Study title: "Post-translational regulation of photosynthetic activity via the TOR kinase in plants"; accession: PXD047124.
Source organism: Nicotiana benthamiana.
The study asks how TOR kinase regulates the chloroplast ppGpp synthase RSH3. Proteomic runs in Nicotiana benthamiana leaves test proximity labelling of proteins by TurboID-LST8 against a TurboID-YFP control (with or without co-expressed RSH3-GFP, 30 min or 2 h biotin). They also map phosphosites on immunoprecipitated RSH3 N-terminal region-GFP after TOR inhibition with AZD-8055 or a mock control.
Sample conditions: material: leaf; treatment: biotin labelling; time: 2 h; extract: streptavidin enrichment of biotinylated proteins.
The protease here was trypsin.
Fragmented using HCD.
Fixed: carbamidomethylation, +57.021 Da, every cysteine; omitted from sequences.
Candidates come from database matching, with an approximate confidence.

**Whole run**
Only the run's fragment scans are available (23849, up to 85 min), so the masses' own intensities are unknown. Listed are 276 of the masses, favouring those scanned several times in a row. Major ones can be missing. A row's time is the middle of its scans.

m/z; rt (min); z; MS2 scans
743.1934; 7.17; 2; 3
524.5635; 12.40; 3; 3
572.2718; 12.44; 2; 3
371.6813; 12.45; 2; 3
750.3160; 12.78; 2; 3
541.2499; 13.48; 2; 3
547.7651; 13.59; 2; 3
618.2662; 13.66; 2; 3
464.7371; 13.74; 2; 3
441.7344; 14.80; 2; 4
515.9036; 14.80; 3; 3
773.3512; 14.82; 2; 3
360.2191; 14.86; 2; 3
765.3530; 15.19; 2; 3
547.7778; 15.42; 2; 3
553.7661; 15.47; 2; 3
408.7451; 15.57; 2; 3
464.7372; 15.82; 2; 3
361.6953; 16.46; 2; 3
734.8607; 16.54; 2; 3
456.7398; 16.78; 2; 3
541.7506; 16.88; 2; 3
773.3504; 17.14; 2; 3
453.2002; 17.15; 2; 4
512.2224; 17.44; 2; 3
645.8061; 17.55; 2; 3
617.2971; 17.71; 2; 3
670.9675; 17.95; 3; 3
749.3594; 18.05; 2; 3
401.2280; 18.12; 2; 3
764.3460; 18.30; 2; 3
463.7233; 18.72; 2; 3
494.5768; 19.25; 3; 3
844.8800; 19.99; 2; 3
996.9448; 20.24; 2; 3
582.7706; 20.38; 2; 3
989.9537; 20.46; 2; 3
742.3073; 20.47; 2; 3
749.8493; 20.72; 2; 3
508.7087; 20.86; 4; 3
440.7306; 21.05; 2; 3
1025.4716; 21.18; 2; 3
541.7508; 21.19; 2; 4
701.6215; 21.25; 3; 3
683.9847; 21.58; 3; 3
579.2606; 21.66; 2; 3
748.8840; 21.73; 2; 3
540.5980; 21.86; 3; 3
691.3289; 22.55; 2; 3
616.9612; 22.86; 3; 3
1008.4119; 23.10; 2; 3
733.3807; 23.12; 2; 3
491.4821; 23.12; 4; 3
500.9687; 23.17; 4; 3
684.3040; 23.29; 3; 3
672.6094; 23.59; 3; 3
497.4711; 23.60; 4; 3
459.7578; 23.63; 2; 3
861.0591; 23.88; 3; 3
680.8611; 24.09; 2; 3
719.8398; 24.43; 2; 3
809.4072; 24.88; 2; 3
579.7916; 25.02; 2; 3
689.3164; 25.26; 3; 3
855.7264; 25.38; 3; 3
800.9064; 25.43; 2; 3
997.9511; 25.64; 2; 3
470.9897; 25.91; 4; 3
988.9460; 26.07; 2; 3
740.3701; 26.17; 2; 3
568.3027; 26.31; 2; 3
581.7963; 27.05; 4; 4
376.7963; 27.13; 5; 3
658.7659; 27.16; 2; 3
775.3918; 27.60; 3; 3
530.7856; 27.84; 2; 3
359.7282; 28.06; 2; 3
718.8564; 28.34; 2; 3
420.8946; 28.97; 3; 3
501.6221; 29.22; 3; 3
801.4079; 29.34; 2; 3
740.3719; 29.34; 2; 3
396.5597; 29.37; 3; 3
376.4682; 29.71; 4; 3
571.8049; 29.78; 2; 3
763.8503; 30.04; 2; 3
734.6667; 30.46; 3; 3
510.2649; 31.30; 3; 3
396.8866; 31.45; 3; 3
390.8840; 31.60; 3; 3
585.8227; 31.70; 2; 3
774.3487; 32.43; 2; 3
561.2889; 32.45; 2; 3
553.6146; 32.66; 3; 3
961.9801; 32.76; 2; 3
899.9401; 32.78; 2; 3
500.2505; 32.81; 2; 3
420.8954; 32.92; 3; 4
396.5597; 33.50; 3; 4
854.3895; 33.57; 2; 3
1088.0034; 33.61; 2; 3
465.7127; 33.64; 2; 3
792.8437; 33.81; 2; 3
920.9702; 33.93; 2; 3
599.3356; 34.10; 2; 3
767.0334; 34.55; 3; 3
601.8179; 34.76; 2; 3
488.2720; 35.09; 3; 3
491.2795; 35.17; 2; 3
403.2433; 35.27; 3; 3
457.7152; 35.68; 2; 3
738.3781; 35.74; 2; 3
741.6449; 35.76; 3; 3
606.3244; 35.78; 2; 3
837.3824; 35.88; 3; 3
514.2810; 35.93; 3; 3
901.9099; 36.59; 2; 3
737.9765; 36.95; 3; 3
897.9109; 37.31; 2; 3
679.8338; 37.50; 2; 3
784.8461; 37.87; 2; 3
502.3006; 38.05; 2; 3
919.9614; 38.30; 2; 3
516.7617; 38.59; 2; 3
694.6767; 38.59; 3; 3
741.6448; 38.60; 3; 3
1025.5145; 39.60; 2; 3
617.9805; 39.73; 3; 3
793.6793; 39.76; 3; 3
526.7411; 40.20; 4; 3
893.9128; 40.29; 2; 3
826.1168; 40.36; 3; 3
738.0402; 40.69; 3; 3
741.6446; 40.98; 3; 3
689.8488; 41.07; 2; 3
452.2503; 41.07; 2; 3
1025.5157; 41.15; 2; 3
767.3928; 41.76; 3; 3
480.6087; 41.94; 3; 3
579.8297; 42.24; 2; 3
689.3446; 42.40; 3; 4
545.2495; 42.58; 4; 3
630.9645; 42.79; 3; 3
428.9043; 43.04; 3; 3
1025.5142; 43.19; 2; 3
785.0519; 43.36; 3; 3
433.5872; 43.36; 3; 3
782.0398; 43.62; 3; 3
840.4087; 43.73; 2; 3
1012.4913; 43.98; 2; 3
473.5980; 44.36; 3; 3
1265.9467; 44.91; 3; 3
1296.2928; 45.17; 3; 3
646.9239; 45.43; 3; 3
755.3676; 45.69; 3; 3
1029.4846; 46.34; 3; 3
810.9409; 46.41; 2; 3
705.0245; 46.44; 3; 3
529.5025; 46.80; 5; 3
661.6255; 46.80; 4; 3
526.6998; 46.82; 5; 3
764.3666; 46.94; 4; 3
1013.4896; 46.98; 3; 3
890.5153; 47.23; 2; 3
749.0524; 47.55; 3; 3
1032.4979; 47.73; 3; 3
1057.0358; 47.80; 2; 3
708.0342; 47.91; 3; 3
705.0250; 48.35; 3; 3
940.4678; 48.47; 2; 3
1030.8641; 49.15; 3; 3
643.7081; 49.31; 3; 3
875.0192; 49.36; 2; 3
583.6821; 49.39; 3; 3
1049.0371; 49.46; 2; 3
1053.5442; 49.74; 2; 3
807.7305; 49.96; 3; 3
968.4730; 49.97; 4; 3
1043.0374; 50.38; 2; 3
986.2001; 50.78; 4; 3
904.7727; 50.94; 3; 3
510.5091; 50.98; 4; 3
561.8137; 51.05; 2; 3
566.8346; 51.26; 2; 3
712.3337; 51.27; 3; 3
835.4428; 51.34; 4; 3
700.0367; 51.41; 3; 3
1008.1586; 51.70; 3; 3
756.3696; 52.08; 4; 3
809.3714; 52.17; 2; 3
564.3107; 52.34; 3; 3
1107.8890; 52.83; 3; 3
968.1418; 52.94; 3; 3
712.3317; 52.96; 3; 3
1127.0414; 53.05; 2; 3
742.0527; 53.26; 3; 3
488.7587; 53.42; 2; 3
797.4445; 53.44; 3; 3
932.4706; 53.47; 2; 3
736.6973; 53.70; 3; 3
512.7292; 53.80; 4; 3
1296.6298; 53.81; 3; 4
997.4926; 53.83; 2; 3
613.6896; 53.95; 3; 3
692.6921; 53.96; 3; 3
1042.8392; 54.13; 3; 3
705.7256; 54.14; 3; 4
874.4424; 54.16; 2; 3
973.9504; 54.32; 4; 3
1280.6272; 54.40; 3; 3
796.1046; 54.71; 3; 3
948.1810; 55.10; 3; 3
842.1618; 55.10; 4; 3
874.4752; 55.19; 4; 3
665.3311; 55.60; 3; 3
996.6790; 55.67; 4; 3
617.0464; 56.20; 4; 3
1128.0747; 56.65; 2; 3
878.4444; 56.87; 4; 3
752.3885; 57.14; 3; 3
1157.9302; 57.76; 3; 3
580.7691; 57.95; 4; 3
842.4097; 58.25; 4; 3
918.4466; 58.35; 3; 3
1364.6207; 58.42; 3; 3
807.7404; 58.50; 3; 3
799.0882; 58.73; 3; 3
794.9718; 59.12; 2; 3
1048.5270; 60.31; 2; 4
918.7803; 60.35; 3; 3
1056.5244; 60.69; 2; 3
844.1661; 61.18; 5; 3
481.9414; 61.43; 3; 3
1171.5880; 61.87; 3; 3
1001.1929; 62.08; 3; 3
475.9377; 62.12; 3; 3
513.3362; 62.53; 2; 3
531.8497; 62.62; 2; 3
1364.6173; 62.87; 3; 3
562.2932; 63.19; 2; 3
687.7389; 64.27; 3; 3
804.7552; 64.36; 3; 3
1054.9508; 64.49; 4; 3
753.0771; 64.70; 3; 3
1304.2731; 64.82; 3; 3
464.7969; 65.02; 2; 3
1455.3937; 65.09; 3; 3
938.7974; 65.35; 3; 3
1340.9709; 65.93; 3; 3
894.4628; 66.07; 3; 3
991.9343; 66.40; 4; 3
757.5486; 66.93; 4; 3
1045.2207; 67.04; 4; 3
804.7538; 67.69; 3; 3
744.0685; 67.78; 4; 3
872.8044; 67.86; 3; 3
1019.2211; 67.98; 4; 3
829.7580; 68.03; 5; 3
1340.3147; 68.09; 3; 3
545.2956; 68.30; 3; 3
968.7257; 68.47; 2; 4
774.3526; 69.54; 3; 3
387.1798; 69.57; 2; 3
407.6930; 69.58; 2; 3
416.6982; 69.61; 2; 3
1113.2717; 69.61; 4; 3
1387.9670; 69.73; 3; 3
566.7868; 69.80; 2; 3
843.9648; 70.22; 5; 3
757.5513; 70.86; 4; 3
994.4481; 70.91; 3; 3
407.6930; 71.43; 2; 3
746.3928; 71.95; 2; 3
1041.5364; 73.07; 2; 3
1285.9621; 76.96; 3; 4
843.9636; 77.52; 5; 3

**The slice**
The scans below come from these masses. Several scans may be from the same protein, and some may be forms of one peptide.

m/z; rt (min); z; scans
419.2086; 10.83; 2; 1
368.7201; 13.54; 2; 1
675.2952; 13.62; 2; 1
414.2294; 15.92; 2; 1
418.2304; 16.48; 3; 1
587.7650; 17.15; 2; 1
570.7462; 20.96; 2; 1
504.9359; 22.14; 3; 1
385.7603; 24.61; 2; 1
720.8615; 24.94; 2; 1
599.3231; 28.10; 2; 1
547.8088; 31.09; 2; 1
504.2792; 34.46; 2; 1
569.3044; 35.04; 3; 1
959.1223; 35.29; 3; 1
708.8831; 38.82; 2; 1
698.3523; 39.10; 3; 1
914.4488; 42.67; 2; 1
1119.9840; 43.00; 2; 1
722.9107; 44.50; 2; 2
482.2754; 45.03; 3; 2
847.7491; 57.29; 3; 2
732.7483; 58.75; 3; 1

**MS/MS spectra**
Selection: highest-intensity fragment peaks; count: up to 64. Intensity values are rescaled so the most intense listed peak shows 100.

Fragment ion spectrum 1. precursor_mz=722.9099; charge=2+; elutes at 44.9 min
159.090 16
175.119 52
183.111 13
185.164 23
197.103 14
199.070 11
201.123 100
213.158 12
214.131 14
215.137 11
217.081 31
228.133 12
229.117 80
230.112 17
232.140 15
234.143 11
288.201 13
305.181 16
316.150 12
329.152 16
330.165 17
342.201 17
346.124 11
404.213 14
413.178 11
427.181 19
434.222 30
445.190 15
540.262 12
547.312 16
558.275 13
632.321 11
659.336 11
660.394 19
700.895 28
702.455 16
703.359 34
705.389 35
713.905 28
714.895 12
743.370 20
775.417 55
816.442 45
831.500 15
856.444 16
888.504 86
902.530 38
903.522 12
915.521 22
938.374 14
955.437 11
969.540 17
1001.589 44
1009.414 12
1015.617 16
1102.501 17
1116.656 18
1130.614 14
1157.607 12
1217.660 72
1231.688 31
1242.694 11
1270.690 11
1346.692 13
Ions assigned:
m/z 175.119: y1 +R
m/z 288.201: y2 +I
m/z 702.455: y6
m/z 831.500: y7 +E
m/z 902.530: y8 +A
m/z 1015.617: y9 +I
m/z 1116.656: y10 +T
m/z 1231.688: y11 +D
m/z 214.131: b2 +GR
m/z 329.152: b3 +D
m/z 743.370: b7
m/z 856.444: b8 +I
m/z 969.540: b9 +I
m/z 1157.607: b11 +TS
m/z 1270.690: b12 +I
m/z 197.103: b2-NH3
m/z 413.178: b4-NH3
m/z 713.905: p-H2O++
m/z 330.165: int(DTI)
Ranked matches:
#1 GRDTIAEIITSIR, probability 99%
From: Small ribosomal subunit protein uS8c (rps8, Q3C1M0, Nicotiana sylvestris)

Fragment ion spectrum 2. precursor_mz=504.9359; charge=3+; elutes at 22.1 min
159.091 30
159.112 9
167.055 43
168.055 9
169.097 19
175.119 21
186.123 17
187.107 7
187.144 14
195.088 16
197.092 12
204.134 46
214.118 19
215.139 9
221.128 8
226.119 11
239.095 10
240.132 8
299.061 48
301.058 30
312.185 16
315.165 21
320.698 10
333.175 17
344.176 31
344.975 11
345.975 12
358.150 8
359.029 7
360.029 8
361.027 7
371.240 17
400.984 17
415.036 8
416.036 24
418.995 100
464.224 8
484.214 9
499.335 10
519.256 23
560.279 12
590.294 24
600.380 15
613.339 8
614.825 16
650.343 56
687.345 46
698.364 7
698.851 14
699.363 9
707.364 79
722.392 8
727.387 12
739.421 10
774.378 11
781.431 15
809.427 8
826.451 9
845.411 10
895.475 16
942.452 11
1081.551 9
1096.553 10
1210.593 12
Ions assigned:
m/z 204.134: y2 +GK
m/z 333.175: y3 +E
m/z 519.256: y4 +W
m/z 590.294: y5 +A
m/z 687.345: y6 +P
m/z 344.176: y6++
m/z 774.378: y7 +S
m/z 845.411: y8 +A
m/z 614.825: y12++
m/z 650.343: y13++ +A
m/z 707.364: y14++ +N
m/z 214.118: b2 +VN
m/z 739.421: b8
m/z 826.451: b9 +S
m/z 187.107: y2-NH3
m/z 315.165: y3-H2O
m/z 698.364: y14-H2O++
m/z 698.851: y14-NH3++
m/z 197.092: b2-NH3
m/z 722.392: b8-NH3
m/z 809.427: b9-NH3
m/z 186.123: a2
m/z 169.097: int(PA)
m/z 159.091: imm. W
Ranked matches:
#1 VNAGR(+14.02)GVASPAWEGK, probability 85%
#2 anything else, probability 15%
From: RPM1-interacting protein 4 (RIN4, A0A1P8SF00, Nicotiana benthamiana)

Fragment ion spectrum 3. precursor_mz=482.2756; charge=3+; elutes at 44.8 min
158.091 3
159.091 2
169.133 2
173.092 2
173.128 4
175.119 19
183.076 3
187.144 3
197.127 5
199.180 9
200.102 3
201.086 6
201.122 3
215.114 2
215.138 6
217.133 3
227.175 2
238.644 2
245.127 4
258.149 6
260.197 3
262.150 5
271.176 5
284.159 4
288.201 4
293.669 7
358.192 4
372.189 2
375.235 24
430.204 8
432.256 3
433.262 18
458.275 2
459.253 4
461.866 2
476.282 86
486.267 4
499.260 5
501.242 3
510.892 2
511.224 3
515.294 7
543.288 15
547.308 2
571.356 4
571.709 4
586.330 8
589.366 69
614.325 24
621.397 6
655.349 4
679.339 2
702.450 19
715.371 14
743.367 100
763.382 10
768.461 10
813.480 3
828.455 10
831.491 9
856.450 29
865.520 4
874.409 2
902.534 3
Same neutral mass as scan 1, at another charge and at about the same time. Shared peaks include that scan's b7, b8, y1, y2, y6, y7 and y8.
Ions assigned:
m/z 175.119: y1 +R
m/z 288.201: y2 +I
m/z 375.235: y3 +S
m/z 476.282: y4 +T
m/z 238.644: y4++
m/z 589.366: y5 +I
m/z 702.450: y6 +I
m/z 831.491: y7 +E
m/z 902.534: y8 +A
m/z 430.204: b4
m/z 543.288: b5 +I
m/z 614.325: b6 +A
m/z 743.367: b7 +E
m/z 372.189: b7++
m/z 856.450: b8 +I
m/z 158.091: y1-NH3
m/z 271.176: y2-NH3
m/z 458.275: y4-H2O
m/z 459.253: y4-NH3
m/z 571.356: y5-H2O
m/z 813.480: y7-H2O
m/z 515.294: a5
m/z 586.330: a6
m/z 715.371: a7
m/z 828.455: a8
m/z 173.092: int(AE-CO)
m/z 173.128: int(SI-CO)
m/z 183.076: int(AE-H2O)
m/z 187.144: int(TI-CO)
m/z 197.127: int(TI-H2O)
m/z 199.180: int(II-CO)
m/z 201.086: int(AE)
m/z 201.122: int(SI)
m/z 215.138: int(TI)
m/z 227.175: int(II)
m/z 486.267: int(RDTI)
Ranked matches:
#1 GRDTIAEIITSIR, probability 99%
From: Small ribosomal subunit protein uS8c (rps8, Q3C1M0, Nicotiana sylvestris)

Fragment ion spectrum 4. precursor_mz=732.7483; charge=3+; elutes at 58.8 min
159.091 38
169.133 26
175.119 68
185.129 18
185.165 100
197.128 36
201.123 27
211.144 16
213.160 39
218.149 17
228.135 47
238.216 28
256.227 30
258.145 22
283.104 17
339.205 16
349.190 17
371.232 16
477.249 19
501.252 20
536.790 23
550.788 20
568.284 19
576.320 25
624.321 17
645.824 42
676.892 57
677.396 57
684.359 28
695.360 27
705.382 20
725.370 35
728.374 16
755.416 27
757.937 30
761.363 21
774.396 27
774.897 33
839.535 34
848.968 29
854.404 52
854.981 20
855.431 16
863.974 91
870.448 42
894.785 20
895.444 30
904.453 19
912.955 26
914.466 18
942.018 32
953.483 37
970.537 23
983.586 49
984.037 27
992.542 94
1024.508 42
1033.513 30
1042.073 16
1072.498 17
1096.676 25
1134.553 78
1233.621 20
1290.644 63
Ions assigned:
m/z 175.119: y1 +R
m/z 839.535: y7
m/z 983.586: y9 +GS
m/z 1096.676: y10 +I
m/z 863.974: y16++
m/z 942.018: y18++ +GV
m/z 992.542: y19++ +T
m/z 1042.073: y20++ +V
m/z 213.160: b2 +IV
m/z 371.232: b4 +TG
m/z 904.453: b9
m/z 984.037: y19-NH3++
m/z 185.165: a2
m/z 258.145: int(VTG)
Ranked matches:
#1 IVTGVPDAIPVIGSPLVELLR + a calcium ion in place of two protons (+37.947 Da) (site open), probability 90%
From: Cytochrome b6 (LOC107769160, A0A1S3XVT6, Nicotiana tabacum)

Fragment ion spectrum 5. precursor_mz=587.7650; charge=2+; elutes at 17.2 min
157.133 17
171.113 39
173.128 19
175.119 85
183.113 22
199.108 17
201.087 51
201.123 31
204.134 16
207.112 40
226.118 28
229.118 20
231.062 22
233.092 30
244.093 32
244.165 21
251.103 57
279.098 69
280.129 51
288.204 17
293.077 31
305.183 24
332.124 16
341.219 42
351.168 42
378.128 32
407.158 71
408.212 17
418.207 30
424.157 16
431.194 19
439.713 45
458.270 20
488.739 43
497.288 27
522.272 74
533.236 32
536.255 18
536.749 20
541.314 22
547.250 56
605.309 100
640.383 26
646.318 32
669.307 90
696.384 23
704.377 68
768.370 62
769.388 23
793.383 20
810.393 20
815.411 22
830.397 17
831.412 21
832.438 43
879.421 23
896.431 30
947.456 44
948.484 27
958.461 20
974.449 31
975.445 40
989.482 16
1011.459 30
Ions assigned:
m/z 175.119: y1 +R
m/z 288.204: y2 +I
m/z 522.272: y4 +SM(+15.99)
m/z 669.307: y5 +M(+15.99)
m/z 768.370: y6 +V
m/z 896.431: y7 +Q
m/z 1011.459: y8 +D
m/z 279.098: b2 +YD
m/z 407.158: b3 +Q
m/z 418.207: y3-NH3
m/z 458.270: y4-CH4SO
m/z 605.309: y5-CH4SO
m/z 704.377: y6-CH4SO
m/z 832.438: y7-CH4SO
m/z 439.713: y7-H2O++
m/z 947.456: y8-CH4SO
m/z 251.103: a2
Ranked matches:
#1 YDQVM(+15.99)SM(+15.99)IR, probability 99%
From: Coatomer subunit alpha (LOC104241265, A0A1U7XY02, Nicotiana sylvestris)

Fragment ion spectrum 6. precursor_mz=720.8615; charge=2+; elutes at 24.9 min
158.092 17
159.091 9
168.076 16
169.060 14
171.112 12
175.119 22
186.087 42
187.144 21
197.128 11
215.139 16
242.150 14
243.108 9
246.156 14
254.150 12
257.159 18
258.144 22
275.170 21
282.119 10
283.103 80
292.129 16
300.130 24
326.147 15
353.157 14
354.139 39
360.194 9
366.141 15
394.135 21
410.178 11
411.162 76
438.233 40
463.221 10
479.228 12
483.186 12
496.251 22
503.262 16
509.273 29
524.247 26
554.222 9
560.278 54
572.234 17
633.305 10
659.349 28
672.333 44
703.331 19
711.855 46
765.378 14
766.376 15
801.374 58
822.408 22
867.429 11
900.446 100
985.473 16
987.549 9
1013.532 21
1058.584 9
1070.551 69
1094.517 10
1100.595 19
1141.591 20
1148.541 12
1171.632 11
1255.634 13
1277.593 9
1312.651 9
Ions assigned:
m/z 275.170: y2 +QK
m/z 438.233: y3 +Y
m/z 509.273: y4 +A
m/z 672.333: y5 +Y
m/z 801.374: y6 +E
m/z 900.446: y7 +V
m/z 1013.532: y8 +I
m/z 1070.551: y9 +G
m/z 1141.591: y10 +A
m/z 1255.634: y11 +N
m/z 1312.651: y12 +G
m/z 186.087: b2 +QG
m/z 300.130: b3 +N
m/z 257.159: y2-H2O
m/z 258.144: y2-NH3
m/z 168.076: b2-H2O
m/z 169.060: b2-NH3
m/z 282.119: b3-H2O
m/z 283.103: b3-NH3
m/z 353.157: b4-H2O
m/z 354.139: b4-NH3
m/z 410.178: b5-H2O
m/z 411.162: b5-NH3
m/z 524.247: b6-NH3
m/z 985.473: b10-H2O
m/z 1148.541: b11-H2O
m/z 1277.593: b12-NH3
m/z 158.092: a2
m/z 711.855: p-H2O++
m/z 171.112: int(GI)
m/z 242.150: int(AGI)
m/z 243.108: int(GNA)
m/z 292.129: int(YQ)
m/z 463.221: int(VEYA)
Ranked matches:
#1 QGNAGIVEYAYQK, probability 99%
From: Coatomer subunit alpha (LOC104241265, A0A1U7XY02, Nicotiana sylvestris)

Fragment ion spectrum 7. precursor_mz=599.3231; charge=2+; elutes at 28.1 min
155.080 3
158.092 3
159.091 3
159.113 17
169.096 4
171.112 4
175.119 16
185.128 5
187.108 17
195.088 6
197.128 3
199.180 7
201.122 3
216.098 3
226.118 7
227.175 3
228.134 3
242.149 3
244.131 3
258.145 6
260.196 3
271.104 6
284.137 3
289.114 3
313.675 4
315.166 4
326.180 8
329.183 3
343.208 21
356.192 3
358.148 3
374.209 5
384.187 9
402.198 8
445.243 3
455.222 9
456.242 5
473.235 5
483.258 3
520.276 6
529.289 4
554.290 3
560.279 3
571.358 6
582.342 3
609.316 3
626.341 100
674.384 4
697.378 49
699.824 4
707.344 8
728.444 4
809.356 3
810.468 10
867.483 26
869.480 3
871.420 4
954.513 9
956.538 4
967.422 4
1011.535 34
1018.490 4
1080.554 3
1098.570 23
Ions assigned:
m/z 175.119: y1 +R
m/z 343.208: y3 +PA
m/z 529.289: y4 +W
m/z 626.341: y5 +P
m/z 697.378: y6 +A
m/z 810.468: y7 +L
m/z 867.483: y8 +G
m/z 954.513: y9 +S
m/z 1011.535: y10 +G
m/z 1098.570: y11 +S
m/z 187.108: b2 +VS
m/z 244.131: b3 +G
m/z 158.092: y1-NH3
m/z 326.180: y3-NH3
m/z 609.316: y5-NH3
m/z 1080.554: y11-H2O
m/z 169.096: b2-H2O
m/z 226.118: b3-H2O
m/z 483.258: b6-H2O
m/z 554.290: b7-H2O
m/z 159.113: a2
m/z 171.112: int(GL)
m/z 185.128: int(LA)
m/z 242.149: int(GLA)
m/z 258.145: int(SGL)
m/z 284.137: int(PW)
m/z 289.114: int(SGSG)
m/z 315.166: int(GSGL)
m/z 329.183: int(SGLA)
m/z 159.091: imm. W
Ranked matches:
#1 VSGSGLAPWPAR, probability 99%
From: Methyltransferase (LOC104210738, A0A1U7UUX8, Nicotiana sylvestris)

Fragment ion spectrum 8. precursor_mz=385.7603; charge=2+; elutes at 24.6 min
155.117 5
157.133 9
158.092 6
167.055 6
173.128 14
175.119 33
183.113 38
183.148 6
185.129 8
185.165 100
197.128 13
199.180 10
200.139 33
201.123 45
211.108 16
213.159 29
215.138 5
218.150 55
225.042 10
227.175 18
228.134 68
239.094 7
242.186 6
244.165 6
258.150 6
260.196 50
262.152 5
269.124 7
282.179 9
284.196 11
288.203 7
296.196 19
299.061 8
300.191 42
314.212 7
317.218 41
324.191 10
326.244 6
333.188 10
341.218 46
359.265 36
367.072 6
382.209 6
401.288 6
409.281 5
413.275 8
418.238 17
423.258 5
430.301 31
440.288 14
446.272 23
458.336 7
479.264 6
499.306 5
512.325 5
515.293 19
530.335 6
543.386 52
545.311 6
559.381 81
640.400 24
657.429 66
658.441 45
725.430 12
Ions assigned:
m/z 218.150: y2 +AK
m/z 317.218: y3 +V
m/z 430.301: y4 +L
m/z 543.386: y5 +I
m/z 657.429: y6 +N
m/z 228.134: b2 +IN
m/z 341.218: b3 +I
m/z 201.123: y2-NH3
m/z 300.191: y3-NH3
m/z 413.275: y4-NH3
m/z 640.400: y6-NH3
m/z 211.108: b2-NH3
m/z 324.191: b3-NH3
m/z 200.139: a2
m/z 185.165: int(LV-CO)
m/z 199.180: int(IL-CO)
m/z 213.159: int(LV)
m/z 227.175: int(IL)
m/z 284.196: int(LVA)
m/z 326.244: int(ILV)
m/z 440.288: int(NILV)
Ranked matches:
#1 INILVAK, probability 98%
From: Cellulose synthase (LOC104219343, A0A1U7VPJ1, Nicotiana sylvestris)

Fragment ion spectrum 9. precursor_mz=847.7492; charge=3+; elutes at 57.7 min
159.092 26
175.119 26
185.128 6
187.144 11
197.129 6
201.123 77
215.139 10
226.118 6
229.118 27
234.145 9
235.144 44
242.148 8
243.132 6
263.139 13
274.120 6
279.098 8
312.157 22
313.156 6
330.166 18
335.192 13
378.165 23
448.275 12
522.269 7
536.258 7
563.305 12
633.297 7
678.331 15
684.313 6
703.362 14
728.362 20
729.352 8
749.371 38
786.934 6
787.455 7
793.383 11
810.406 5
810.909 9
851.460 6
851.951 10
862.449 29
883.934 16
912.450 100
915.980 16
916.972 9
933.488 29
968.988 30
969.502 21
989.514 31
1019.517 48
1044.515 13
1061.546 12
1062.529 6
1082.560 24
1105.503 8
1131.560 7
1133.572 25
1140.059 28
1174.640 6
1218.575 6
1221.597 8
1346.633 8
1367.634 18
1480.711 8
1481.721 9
Ions assigned:
m/z 234.145: y2 +SK
m/z 335.192: y3 +T
m/z 448.275: y4 +I
m/z 563.305: y5 +D
m/z 678.331: y6 +D
m/z 749.371: y7 +A
m/z 862.449: y8 +I
m/z 933.488: y9 +A
m/z 1061.546: y10 +Q
m/z 1174.640: y11 +I
m/z 786.934: y14++ +RLE
m/z 851.460: y15++ +E
m/z 915.980: y16++ +E
m/z 989.514: y17++ +F
m/z 1082.560: y18++ +W
m/z 1140.059: y19++ +D
m/z 1221.597: y20++ +Y
m/z 263.139: b2 +VY
m/z 378.165: b3 +D
m/z 1367.634: b10
m/z 684.313: b10++
m/z 1480.711: b11 +I
m/z 159.092: y3-H2O++
m/z 1044.515: y10-NH3
m/z 522.269: y10-H2O++
m/z 1131.560: y19-NH3++
m/z 235.144: a2
m/z 185.128: int(AI)
m/z 187.144: int(IT-CO)
m/z 197.129: int(IT-H2O)
m/z 201.123: int(DI-CO)
m/z 215.139: int(IT)
m/z 229.118: int(DI)
m/z 242.148: int(IQ)
m/z 243.132: int(LE)
m/z 279.098: int(YD)
m/z 312.157: int(DIT-H2O)
m/z 330.166: int(DIT)
m/z 1481.721: b11 13C
Ranked matches:
#1 VYDWFEERLEIQAIADDITSK, probability 90%
From: Cytochrome b6 (LOC107769160, A0A1S3XVT6, Nicotiana tabacum)

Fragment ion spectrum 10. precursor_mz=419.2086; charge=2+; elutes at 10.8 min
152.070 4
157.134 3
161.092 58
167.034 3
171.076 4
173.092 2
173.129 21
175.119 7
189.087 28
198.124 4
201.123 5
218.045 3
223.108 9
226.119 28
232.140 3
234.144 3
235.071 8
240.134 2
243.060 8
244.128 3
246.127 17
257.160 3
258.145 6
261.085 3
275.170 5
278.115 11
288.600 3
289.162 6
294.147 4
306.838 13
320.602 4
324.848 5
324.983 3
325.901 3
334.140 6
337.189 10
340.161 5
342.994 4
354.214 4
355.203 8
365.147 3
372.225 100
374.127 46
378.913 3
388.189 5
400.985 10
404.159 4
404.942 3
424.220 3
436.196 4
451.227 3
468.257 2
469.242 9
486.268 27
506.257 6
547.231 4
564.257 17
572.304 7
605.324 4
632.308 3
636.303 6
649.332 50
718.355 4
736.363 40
Ions assigned:
m/z 275.170: y2 +QK
m/z 372.225: y3 +P
m/z 486.268: y4 +N
m/z 649.332: y5 +Y
m/z 736.363: y6 +S
m/z 189.087: b2 +TS
m/z 257.160: y2-H2O
m/z 258.145: y2-NH3
m/z 354.214: y3-H2O
m/z 468.257: y4-H2O
m/z 469.242: y4-NH3
m/z 632.308: y5-NH3
m/z 718.355: y6-H2O
m/z 171.076: b2-H2O
m/z 334.140: b3-H2O
m/z 161.092: a2
m/z 198.124: int(PQ-CO)
m/z 226.119: int(PQ)
m/z 278.115: int(YN)
m/z 340.161: int(NPQ)
m/z 365.147: int(SYN)
Ranked matches:
#1 TSYNPQK, probability 99%
From: RPM1-interacting protein 4 (RIN4, A0A1P8SF00, Nicotiana benthamiana)

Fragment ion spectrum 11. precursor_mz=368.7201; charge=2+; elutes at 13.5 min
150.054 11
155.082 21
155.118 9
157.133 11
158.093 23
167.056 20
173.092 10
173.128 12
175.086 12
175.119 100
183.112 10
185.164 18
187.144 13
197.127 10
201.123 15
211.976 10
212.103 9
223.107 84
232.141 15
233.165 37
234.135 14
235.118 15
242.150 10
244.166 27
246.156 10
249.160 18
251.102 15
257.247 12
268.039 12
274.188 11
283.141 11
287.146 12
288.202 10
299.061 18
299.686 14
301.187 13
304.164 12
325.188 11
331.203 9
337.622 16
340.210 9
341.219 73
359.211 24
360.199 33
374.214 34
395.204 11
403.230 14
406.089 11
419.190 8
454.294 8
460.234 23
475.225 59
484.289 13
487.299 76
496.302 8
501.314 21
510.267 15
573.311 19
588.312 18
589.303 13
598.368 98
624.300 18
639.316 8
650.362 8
Ions assigned:
m/z 244.166: y2 +PK
m/z 341.219: y3 +P
m/z 340.210: y6++ +PQL
m/z 155.082: b2 +GP
m/z 283.141: b3 +Q
Ranked matches:
#1 GPQLPPK, probability 90%
From: Photosystem I reaction center subunit VI (psaH, Q40431, Nicotiana sylvestris)

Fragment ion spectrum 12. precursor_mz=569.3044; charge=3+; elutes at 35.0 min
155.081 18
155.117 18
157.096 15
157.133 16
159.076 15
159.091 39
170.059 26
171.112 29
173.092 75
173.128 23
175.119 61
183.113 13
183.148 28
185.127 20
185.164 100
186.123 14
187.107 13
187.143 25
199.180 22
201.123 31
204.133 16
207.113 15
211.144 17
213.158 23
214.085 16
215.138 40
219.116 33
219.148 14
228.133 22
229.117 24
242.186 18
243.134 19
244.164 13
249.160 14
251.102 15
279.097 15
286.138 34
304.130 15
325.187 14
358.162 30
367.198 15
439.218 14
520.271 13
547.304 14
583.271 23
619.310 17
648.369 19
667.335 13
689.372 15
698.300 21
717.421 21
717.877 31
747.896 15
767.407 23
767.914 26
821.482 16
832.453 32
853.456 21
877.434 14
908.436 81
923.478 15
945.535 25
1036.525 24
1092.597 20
Ions assigned:
m/z 204.133: y2 +GK
m/z 367.198: y3 +Y
m/z 583.271: y5 +SE
m/z 698.300: y6 +N(+0.98)
m/z 908.436: y8 +PL
m/z 1036.525: y9 +K
m/z 689.372: y12++ +DLL
m/z 717.877: y13++ +G
m/z 767.407: y14++ +V
m/z 173.092: b2 +TA
m/z 186.123: y2-H2O
m/z 187.107: y2-NH3
m/z 155.081: b2-H2O
m/z 244.164: a3
m/z 853.456: p++
m/z 228.133: int(AVG)
m/z 286.138: int(GDL)
m/z 767.914: y14++ 13C
Ranked matches:
#1 TAVGDLLKPLN(+0.98)SEYGK, probability 99%
From: Cytochrome b6 (LOC107769160, A0A1S3XVT6, Nicotiana tabacum)

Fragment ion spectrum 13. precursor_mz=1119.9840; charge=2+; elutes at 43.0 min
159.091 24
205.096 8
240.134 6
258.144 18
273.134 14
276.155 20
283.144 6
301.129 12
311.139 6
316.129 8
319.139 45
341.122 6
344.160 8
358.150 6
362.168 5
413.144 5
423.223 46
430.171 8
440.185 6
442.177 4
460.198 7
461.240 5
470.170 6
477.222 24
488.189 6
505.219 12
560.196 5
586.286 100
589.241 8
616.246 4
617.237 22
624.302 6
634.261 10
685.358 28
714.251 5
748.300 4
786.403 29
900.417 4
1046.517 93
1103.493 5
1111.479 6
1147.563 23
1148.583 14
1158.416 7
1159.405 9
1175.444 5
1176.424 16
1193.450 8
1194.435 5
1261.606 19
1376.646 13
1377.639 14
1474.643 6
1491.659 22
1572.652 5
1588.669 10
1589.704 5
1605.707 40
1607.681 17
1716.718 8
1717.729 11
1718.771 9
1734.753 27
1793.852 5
Ions assigned:
m/z 276.155: y2 +EK
m/z 423.223: y3 +F
m/z 586.286: y4 +Y
m/z 685.358: y5 +V
m/z 786.403: y6 +T
m/z 1046.517: y8 +PY
m/z 1147.563: y9 +T
m/z 1261.606: y10 +N
m/z 1376.646: y11 +D
m/z 1491.659: y12 +D
m/z 1605.707: y13 +N
m/z 1734.753: y14 +E
m/z 205.096: b2 +FG
m/z 319.139: b3 +N
m/z 505.219: b4 +W
m/z 634.261: b5 +E
m/z 748.300: b6 +N
m/z 1193.450: b10
m/z 258.144: y2-H2O
m/z 1474.643: y12-NH3
m/z 1588.669: y13-NH3
m/z 1717.729: y14-NH3
m/z 301.129: b3-H2O
m/z 488.189: b4-NH3
m/z 616.246: b5-H2O
m/z 617.237: b5-NH3
m/z 1175.444: b10-H2O
m/z 1176.424: b10-NH3
m/z 477.222: a4
m/z 1111.479: p-NH3++
m/z 283.144: int(YF-CO)
m/z 311.139: int(YF)
m/z 316.129: int(WE)
m/z 344.160: int(TPY-H2O)
m/z 358.150: int(GNW)
m/z 362.168: int(TPY)
m/z 430.171: int(NWE)
m/z 461.240: int(PYTV)
m/z 624.302: int(PYTVY)
m/z 159.091: imm. W
m/z 1377.639: y11 13C
Ranked matches:
#1 FGNWENDDNTPYTVYFEK, probability 99%
From: RPM1-interacting protein 4 (RIN4, A0A1P8SF00, Nicotiana benthamiana)

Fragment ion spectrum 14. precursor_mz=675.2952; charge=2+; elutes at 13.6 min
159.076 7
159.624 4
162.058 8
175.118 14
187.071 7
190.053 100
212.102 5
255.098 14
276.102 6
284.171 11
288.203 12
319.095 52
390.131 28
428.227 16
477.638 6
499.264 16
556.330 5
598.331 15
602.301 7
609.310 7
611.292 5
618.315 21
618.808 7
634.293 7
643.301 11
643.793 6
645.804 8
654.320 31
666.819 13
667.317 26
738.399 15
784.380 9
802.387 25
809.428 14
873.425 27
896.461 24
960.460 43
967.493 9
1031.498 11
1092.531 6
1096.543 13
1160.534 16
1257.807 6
Ions assigned:
m/z 284.171: y2 +HK
m/z 428.227: y4 +GS
m/z 499.264: y5 +A
m/z 598.331: y6 +V
m/z 802.387: y8 +GM(+15.99)
m/z 873.425: y9 +A
m/z 960.460: y10 +S
m/z 1031.498: y11 +A
m/z 1160.534: y12 +E
m/z 190.053: b1 +(+42.01)-M(+15.99)
m/z 319.095: b2 +E
m/z 390.131: b3 +A
m/z 784.380: y8-H2O
m/z 809.428: y9-CH4SO
m/z 896.461: y10-CH4SO
m/z 967.493: y11-CH4SO
m/z 1096.543: y12-CH4SO
m/z 255.098: b2-CH4SO
m/z 162.058: a1
m/z 159.076: int(AS)
m/z 276.102: int(AGM(+15.99))
Ranked matches:
#1 (+42.01)-M(+15.99)EASAGM(+15.99)VAGSHK, probability 99%
From: Cellulose synthase (LOC104219343, A0A1U7VPJ1, Nicotiana sylvestris)

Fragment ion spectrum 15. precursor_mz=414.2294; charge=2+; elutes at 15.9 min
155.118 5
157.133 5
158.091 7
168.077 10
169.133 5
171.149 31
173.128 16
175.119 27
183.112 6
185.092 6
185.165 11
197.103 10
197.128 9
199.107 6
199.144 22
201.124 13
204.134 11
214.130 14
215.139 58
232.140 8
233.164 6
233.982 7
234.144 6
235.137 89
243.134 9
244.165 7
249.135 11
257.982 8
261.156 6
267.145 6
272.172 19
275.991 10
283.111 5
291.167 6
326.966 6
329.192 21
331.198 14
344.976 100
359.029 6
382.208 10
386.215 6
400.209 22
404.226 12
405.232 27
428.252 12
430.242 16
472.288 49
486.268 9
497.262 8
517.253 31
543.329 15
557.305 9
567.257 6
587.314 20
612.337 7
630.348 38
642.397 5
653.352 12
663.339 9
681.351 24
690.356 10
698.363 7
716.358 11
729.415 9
Ions assigned:
m/z 234.144: y2 +SK
m/z 331.198: y3 +P
m/z 428.252: y4 +P
m/z 214.130: b2 +GR
m/z 400.209: b3 +W
m/z 497.262: b4 +P
m/z 249.135: b4++
m/z 681.351: b6 +PS
m/z 197.103: b2-NH3
m/z 663.339: b6-H2O
m/z 653.352: a6
Ranked matches:
#1 GRWPPSK, probability 98%
From: 50S ribosomal protein 5 alpha, chloroplastic-like (LOC104249618, A0A1U7YJX8, Nicotiana sylvestris)
Further peaks fit a co-eluting peptide: QGVLTPGR [z=2] - y1 175.119, y2 232.140, y3 329.192, y4 430.242, y5 543.329, y6 642.397

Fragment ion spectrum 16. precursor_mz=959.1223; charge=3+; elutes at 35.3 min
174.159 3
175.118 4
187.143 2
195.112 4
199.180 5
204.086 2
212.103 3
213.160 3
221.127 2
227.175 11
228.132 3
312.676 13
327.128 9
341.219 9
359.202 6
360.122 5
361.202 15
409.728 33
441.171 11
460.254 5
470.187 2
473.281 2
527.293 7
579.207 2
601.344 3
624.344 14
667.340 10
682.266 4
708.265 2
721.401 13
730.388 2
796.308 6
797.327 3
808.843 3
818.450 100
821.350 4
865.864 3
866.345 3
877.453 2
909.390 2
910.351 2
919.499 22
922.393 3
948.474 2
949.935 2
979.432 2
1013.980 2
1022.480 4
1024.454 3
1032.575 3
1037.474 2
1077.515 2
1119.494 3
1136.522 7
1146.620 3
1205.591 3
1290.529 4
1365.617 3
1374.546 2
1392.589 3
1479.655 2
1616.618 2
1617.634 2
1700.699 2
Ions assigned:
m/z 175.118: y1 +R
m/z 359.202: y3 +PS
m/z 527.293: y5 +PA
m/z 624.344: y6 +P
m/z 312.676: y6++
m/z 721.401: y7 +P
m/z 361.202: y7++
m/z 818.450: y8 +P
m/z 409.728: y8++
m/z 919.499: y9 +T
m/z 460.254: y9++
m/z 1032.575: y10 +L
m/z 1146.620: y11 +N
m/z 227.175: b2 +II
m/z 341.219: b3 +N
m/z 667.340: b6 +PND
m/z 1022.480: b9 +PEE
m/z 1136.522: b10 +N
m/z 1119.494: b10-NH3
m/z 199.180: a2
m/z 195.112: int(PP)
m/z 212.103: int(NP)
m/z 228.132: int(IN)
m/z 327.128: int(PND)
m/z 360.122: int(PDM(+15.99))
m/z 441.171: int(NPND)
m/z 470.187: int(PEEN)
m/z 682.266: int(PNDPEE)
m/z 708.265: int(PDM(+15.99)FSN)
Ranked matches:
#1 IINPNDPEENPDM(+15.99)FSNLTPPPPAPSR, probability 99%
From: RPM1-interacting protein 4 (RIN4, A0A1P8SF00, Nicotiana benthamiana)

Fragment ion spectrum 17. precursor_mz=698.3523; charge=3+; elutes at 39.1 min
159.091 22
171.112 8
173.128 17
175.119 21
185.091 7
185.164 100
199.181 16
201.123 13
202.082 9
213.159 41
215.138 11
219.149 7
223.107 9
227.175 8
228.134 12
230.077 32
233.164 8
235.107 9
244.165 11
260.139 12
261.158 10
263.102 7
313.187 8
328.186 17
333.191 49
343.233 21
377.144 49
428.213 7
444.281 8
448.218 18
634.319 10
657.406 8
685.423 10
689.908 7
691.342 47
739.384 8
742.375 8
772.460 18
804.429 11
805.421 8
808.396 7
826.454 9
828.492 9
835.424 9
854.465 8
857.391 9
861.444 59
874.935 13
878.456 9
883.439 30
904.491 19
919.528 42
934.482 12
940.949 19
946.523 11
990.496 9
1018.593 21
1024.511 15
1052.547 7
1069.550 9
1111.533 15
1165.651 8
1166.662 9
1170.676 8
Ions assigned:
m/z 333.191: y2 +WK
m/z 448.218: y3 +D
m/z 634.319: y5 +SV
m/z 691.342: y6 +G
m/z 804.429: y7 +L
m/z 861.444: y8 +G
m/z 1024.511: y9 +Y
m/z 1111.533: y10 +S
m/z 883.439: y16++
m/z 940.949: y17++ +D
m/z 990.496: y18++ +V
m/z 213.159: b2 +IV
m/z 328.186: b3 +D
m/z 1069.550: b10
m/z 874.935: y16-NH3++
m/z 185.164: a2
m/z 171.112: int(GL)
m/z 185.091: int(PS)
m/z 202.082: int(NS)
m/z 228.134: int(LN)
m/z 313.187: int(PSK)
m/z 428.213: int(DPSK)
m/z 159.091: imm. W
Ranked matches:
#1 IVDPSKDLNSYGLGSVDWK, probability 90%
From: Cellulose synthase (LOC104219343, A0A1U7VPJ1, Nicotiana sylvestris)

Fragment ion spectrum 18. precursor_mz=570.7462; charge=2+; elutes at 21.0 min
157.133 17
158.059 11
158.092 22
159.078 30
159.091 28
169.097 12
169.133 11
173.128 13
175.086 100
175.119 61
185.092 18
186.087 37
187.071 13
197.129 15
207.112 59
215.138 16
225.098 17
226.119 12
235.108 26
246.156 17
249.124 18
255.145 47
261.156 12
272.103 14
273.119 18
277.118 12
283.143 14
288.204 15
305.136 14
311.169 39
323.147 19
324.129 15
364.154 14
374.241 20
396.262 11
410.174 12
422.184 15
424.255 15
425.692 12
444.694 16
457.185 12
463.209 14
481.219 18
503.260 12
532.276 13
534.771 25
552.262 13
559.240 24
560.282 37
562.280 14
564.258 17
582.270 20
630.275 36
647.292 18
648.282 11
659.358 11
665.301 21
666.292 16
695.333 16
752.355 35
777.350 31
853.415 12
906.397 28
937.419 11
Ions assigned:
m/z 175.119: y1 +R
m/z 422.184: y3 +CS
m/z 559.240: y4 +H
m/z 630.275: y5 +A
m/z 777.350: y6 +F
m/z 906.397: y7 +E
m/z 235.108: b2 +SF
m/z 364.154: b3 +E
m/z 158.092: y1-NH3
m/z 444.694: y7-H2O++
m/z 207.112: a2
Ranked matches:
#1 SFEFAHCSR, probability 99%
From: Methyltransferase (LOC104210738, A0A1U7UUX8, Nicotiana sylvestris)

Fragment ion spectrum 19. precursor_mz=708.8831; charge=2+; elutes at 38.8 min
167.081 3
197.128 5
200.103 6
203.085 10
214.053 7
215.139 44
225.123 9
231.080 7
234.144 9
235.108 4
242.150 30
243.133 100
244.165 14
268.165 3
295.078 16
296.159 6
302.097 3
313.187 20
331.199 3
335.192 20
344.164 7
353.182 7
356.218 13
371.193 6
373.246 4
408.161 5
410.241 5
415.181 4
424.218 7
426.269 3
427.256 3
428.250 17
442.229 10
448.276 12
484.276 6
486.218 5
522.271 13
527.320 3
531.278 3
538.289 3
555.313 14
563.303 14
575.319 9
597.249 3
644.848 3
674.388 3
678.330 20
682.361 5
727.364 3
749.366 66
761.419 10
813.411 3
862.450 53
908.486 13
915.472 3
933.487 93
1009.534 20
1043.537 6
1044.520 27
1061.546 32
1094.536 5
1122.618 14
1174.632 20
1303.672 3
Compared with scan 9, this peptide measures about 1124.47 Da lighter. Shared peaks include scan 9's y4, y5, y6, y7, y8, y9, y10 and y11.
Ions assigned:
m/z 234.144: y2 +SK
m/z 335.192: y3 +T
m/z 448.276: y4 +I
m/z 563.303: y5 +D
m/z 678.330: y6 +D
m/z 749.366: y7 +A
m/z 862.450: y8 +I
m/z 933.487: y9 +A
m/z 1061.546: y10 +Q
m/z 531.278: y10++
m/z 1174.632: y11 +I
m/z 1303.672: y12 +E
m/z 243.133: b2 +LE
m/z 356.218: b3 +I
m/z 484.276: b4 +Q
m/z 555.313: b5 +A
m/z 915.472: y9-H2O
m/z 1043.537: y10-H2O
m/z 1044.520: y10-NH3
m/z 522.271: y10-H2O++
m/z 225.123: b2-H2O
m/z 538.289: b5-NH3
m/z 215.139: a2
m/z 527.320: a5
m/z 200.103: int(QA)
m/z 242.150: int(IQ)
m/z 302.097: int(ADD)
m/z 313.187: int(IQA)
m/z 353.182: int(EIQ-H2O)
m/z 371.193: int(EIQ)
m/z 415.181: int(IADD)
m/z 426.269: int(IQAI)
m/z 442.229: int(EIQA)
Ranked matches:
#1 LEIQAIADDITSK, probability 99%
From: Cytochrome b6 (LOC107769160, A0A1S3XVT6, Nicotiana tabacum)
Further peaks fit a co-eluting peptide: M(+15.99)M(+15.99)LTFSVFPSPK [z=2] - y2 244.165, b2 295.078, y3 331.199, b3 408.161, y4 428.250, y5 575.319, y6 674.388, y7 761.419, y8 908.486, y9 1009.534, y10 1122.618

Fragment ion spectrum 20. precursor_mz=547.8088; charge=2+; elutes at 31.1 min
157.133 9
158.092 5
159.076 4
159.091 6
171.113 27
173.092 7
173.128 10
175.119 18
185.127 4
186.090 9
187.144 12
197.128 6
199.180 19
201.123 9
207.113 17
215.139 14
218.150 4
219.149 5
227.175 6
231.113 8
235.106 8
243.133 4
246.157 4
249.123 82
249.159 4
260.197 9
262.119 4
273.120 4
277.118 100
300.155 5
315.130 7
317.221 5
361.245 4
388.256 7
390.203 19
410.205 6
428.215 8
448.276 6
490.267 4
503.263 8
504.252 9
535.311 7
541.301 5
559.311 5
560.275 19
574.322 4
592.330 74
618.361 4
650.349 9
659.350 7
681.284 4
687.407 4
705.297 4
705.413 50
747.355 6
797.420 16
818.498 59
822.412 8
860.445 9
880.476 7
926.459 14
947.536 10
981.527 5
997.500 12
Ions assigned:
m/z 260.197: y2 +IK
m/z 361.245: y3 +T
m/z 448.276: y4 +S
m/z 535.311: y5 +S
m/z 592.330: y6 +G
m/z 705.413: y7 +I
m/z 818.498: y8 +L
m/z 947.536: y9 +E
m/z 277.118: b2 +FE
m/z 390.203: b3 +L
m/z 574.322: y6-H2O
m/z 687.407: y7-H2O
m/z 249.123: a2
m/z 171.113: int(IG)
m/z 187.144: int(TI-CO)
m/z 197.128: int(TI-H2O)
m/z 199.180: int(LI-CO)
m/z 215.139: int(TI)
m/z 227.175: int(LI)
m/z 243.133: int(EL)
Ranked matches:
#1 FELIGSSTIK, probability 99%
From: Plastid-lipid-associated protein 6, chloroplastic (LOC107799636, A0A1S4ANG0, Nicotiana tabacum)

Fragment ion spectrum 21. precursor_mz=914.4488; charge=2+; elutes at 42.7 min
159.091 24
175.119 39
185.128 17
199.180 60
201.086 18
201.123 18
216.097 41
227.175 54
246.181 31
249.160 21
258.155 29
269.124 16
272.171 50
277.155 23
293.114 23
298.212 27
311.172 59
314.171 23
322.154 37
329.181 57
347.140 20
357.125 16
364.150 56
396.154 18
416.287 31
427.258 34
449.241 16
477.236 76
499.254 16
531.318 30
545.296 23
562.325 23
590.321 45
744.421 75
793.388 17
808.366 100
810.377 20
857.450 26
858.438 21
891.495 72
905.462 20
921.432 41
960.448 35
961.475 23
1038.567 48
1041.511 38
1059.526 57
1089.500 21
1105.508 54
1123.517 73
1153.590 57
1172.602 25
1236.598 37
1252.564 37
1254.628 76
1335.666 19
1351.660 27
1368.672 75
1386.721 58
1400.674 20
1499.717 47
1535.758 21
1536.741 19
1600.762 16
Ions assigned:
m/z 246.181: y2 +VK
m/z 416.287: y4 +AV
m/z 531.318: y5 +D
m/z 744.421: y8 +GGV
m/z 891.495: y9 +F
m/z 1038.567: y10 +F
m/z 1153.590: y11 +D
m/z 1254.628: y12 +T
m/z 1368.672: y13 +N
m/z 1499.717: y14 +M
m/z 201.123: b2 +LS
m/z 329.181: b3 +Q
m/z 1351.660: y13-NH3
m/z 311.172: b3-H2O
m/z 347.140: int(SQM)
m/z 364.150: int(TDF)
Ranked matches:
#1 LSQMNTDFFGGVDAVVK, probability 99%
From: Coatomer subunit alpha (LOC104241265, A0A1U7XY02, Nicotiana sylvestris)

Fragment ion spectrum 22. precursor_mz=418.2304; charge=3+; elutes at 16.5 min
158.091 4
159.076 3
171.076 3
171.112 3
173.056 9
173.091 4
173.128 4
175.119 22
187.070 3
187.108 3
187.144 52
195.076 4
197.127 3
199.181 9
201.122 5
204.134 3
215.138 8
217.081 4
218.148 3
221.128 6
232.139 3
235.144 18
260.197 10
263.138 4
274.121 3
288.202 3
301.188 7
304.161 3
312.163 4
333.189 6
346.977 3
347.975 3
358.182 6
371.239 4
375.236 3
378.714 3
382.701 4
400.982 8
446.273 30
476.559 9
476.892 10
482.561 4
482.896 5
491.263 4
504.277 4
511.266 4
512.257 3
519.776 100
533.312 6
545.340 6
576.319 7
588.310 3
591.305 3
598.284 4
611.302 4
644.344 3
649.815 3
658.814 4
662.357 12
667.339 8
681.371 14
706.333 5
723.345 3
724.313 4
Ions assigned:
m/z 175.119: y1 +R
m/z 232.139: y2 +G
m/z 333.189: y3 +T
m/z 681.371: y7
m/z 491.263: y10++ +GSR
m/z 519.776: y11++ +G
m/z 576.319: y12++ +L
m/z 215.138: b2 +TL
m/z 511.266: b11++
m/z 158.091: y1-NH3
m/z 197.127: b2-H2O
m/z 187.144: a2
m/z 159.076: int(TG)
m/z 171.112: int(LG)
m/z 358.182: int(GGSR)
Ranked matches:
#1 TLGGSRPGPPTGR, probability 99%
From: Plastid-lipid-associated protein 6, chloroplastic (LOC107799636, A0A1S4ANG0, Nicotiana tabacum)

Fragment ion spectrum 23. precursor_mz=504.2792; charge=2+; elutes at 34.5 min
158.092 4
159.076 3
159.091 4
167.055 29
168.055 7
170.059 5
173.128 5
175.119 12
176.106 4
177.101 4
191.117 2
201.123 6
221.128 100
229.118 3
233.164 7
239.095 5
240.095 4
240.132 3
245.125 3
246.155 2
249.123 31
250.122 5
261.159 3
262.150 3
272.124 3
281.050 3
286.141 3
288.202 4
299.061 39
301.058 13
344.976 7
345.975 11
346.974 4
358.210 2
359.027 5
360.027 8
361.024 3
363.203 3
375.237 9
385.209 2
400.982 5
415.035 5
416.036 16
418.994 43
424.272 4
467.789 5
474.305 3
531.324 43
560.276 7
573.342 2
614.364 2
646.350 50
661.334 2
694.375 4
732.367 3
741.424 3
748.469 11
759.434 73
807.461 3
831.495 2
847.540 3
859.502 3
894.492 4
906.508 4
Ions assigned:
m/z 175.119: y1 +R
m/z 262.150: y2 +S
m/z 375.237: y3 +I
m/z 474.305: y4 +V
m/z 531.324: y5 +G
m/z 646.350: y6 +D
m/z 759.434: y7 +L
m/z 906.508: y8 +F
m/z 249.123: b2 +TF
m/z 158.092: y1-NH3
m/z 245.125: y2-NH3
m/z 358.210: y3-NH3
m/z 741.424: y7-H2O
m/z 221.128: a2
m/z 173.128: int(IS-CO)
m/z 201.123: int(IS)
m/z 229.118: int(LD)
m/z 233.164: int(FL-CO)
m/z 261.159: int(FL)
m/z 272.124: int(DGV)
m/z 286.141: int(LDG)
m/z 385.209: int(LDGV)
Ranked matches:
#1 TFLDGVISR, probability 99%
From: Tropinone reductase homolog At5g06060 (LOC107778082, A0A1S3YNS5, Nicotiana tabacum)

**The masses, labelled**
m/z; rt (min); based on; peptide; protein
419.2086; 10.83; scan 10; TSYNPQK; RIN4
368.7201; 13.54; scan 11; GPQLPPK; psaH
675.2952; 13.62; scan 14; (+42.01)-M(+15.99)EASAGM(+15.99)VAGSHK; Cellulose synthase (A0A1U7VPJ1)
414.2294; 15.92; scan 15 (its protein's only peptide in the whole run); GRWPPSK; 50S ribosomal protein 5 alpha, chloroplastic-like (A0A1U7YJX8) (rests on one peptide)
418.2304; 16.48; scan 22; TLGGSRPGPPTGR; Plastid-lipid-associated protein 6, chloroplastic (A0A1S4ANG0)
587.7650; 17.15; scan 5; YDQVM(+15.99)SM(+15.99)IR; Coatomer subunit alpha (A0A1U7XY02)
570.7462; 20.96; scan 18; SFEFAHCSR; Methyltransferase (A0A1U7UUX8)
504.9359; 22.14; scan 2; VNAGR(+14.02)GVASPAWEGK; RIN4
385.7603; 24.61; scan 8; INILVAK; Cellulose synthase (A0A1U7VPJ1)
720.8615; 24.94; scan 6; QGNAGIVEYAYQK; Coatomer subunit alpha (A0A1U7XY02)
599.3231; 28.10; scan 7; VSGSGLAPWPAR; Methyltransferase (A0A1U7UUX8)
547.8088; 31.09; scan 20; FELIGSSTIK; Plastid-lipid-associated protein 6, chloroplastic (A0A1S4ANG0)
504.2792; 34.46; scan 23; TFLDGVISR; Tropinone reductase homolog At5g06060 (A0A1S3YNS5)
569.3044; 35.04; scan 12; TAVGDLLKPLN(+0.98)SEYGK; Cytochrome b6 (A0A1S3XVT6)
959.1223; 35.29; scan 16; IINPNDPEENPDM(+15.99)FSNLTPPPPAPSR; RIN4
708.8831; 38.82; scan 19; LEIQAIADDITSK; Cytochrome b6 (A0A1S3XVT6)
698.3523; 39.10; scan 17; IVDPSKDLNSYGLGSVDWK; Cellulose synthase (A0A1U7VPJ1)
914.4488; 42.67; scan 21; LSQMNTDFFGGVDAVVK; Coatomer subunit alpha (A0A1U7XY02)
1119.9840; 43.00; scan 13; FGNWENDDNTPYTVYFEK; RIN4
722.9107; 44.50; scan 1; GRDTIAEIITSIR; rps8
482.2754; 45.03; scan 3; GRDTIAEIITSIR; rps8
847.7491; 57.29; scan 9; VYDWFEERLEIQAIADDITSK; Cytochrome b6 (A0A1S3XVT6)
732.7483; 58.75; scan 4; IVTGVPDAIPVIGSPLVELLR, carrying a calcium ion in place of two protons (+37.947 Da) at an undetermined site; Cytochrome b6 (A0A1S3XVT6)

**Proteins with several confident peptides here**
- Scans 2, 10, 13 and 16: 4 peptides of RPM1-interacting protein 4 (RIN4, A0A1P8SF00, Nicotiana benthamiana). These scans cover residues 9-26, 36-61, 150-164 and 244-250 of its 262 residues.
- Scans 4, 9, 12 and 19: 4 peptides of Cytochrome b6 (LOC107769160, A0A1S3XVT6, Nicotiana tabacum). These scans cover residues 17-32, 85-105 and 231-251 of its 296 residues.
- Scans 5, 6 and 21: 3 peptides of Coatomer subunit alpha (LOC104241265, A0A1U7XY02, Nicotiana sylvestris). These scans cover residues 181-197, 610-618 and 686-698 of its 1218 residues.
- Scans 7 and 18: 2 peptides of Methyltransferase (LOC104210738, A0A1U7UUX8, Nicotiana sylvestris). These scans cover residues 282-290 and 407-418 of its 618 residues.
- Scans 8, 14 and 17: 3 peptides of Cellulose synthase (LOC104219343, A0A1U7VPJ1, Nicotiana sylvestris). These scans cover residues 1-13, 197-215 and 470-476 of its 1085 residues.
- Scans 20 and 22: 2 peptides of Plastid-lipid-associated protein 6, chloroplastic (LOC107799636, A0A1S4ANG0, Nicotiana tabacum). These scans cover residues 143-155 and 202-211 of its 276 residues.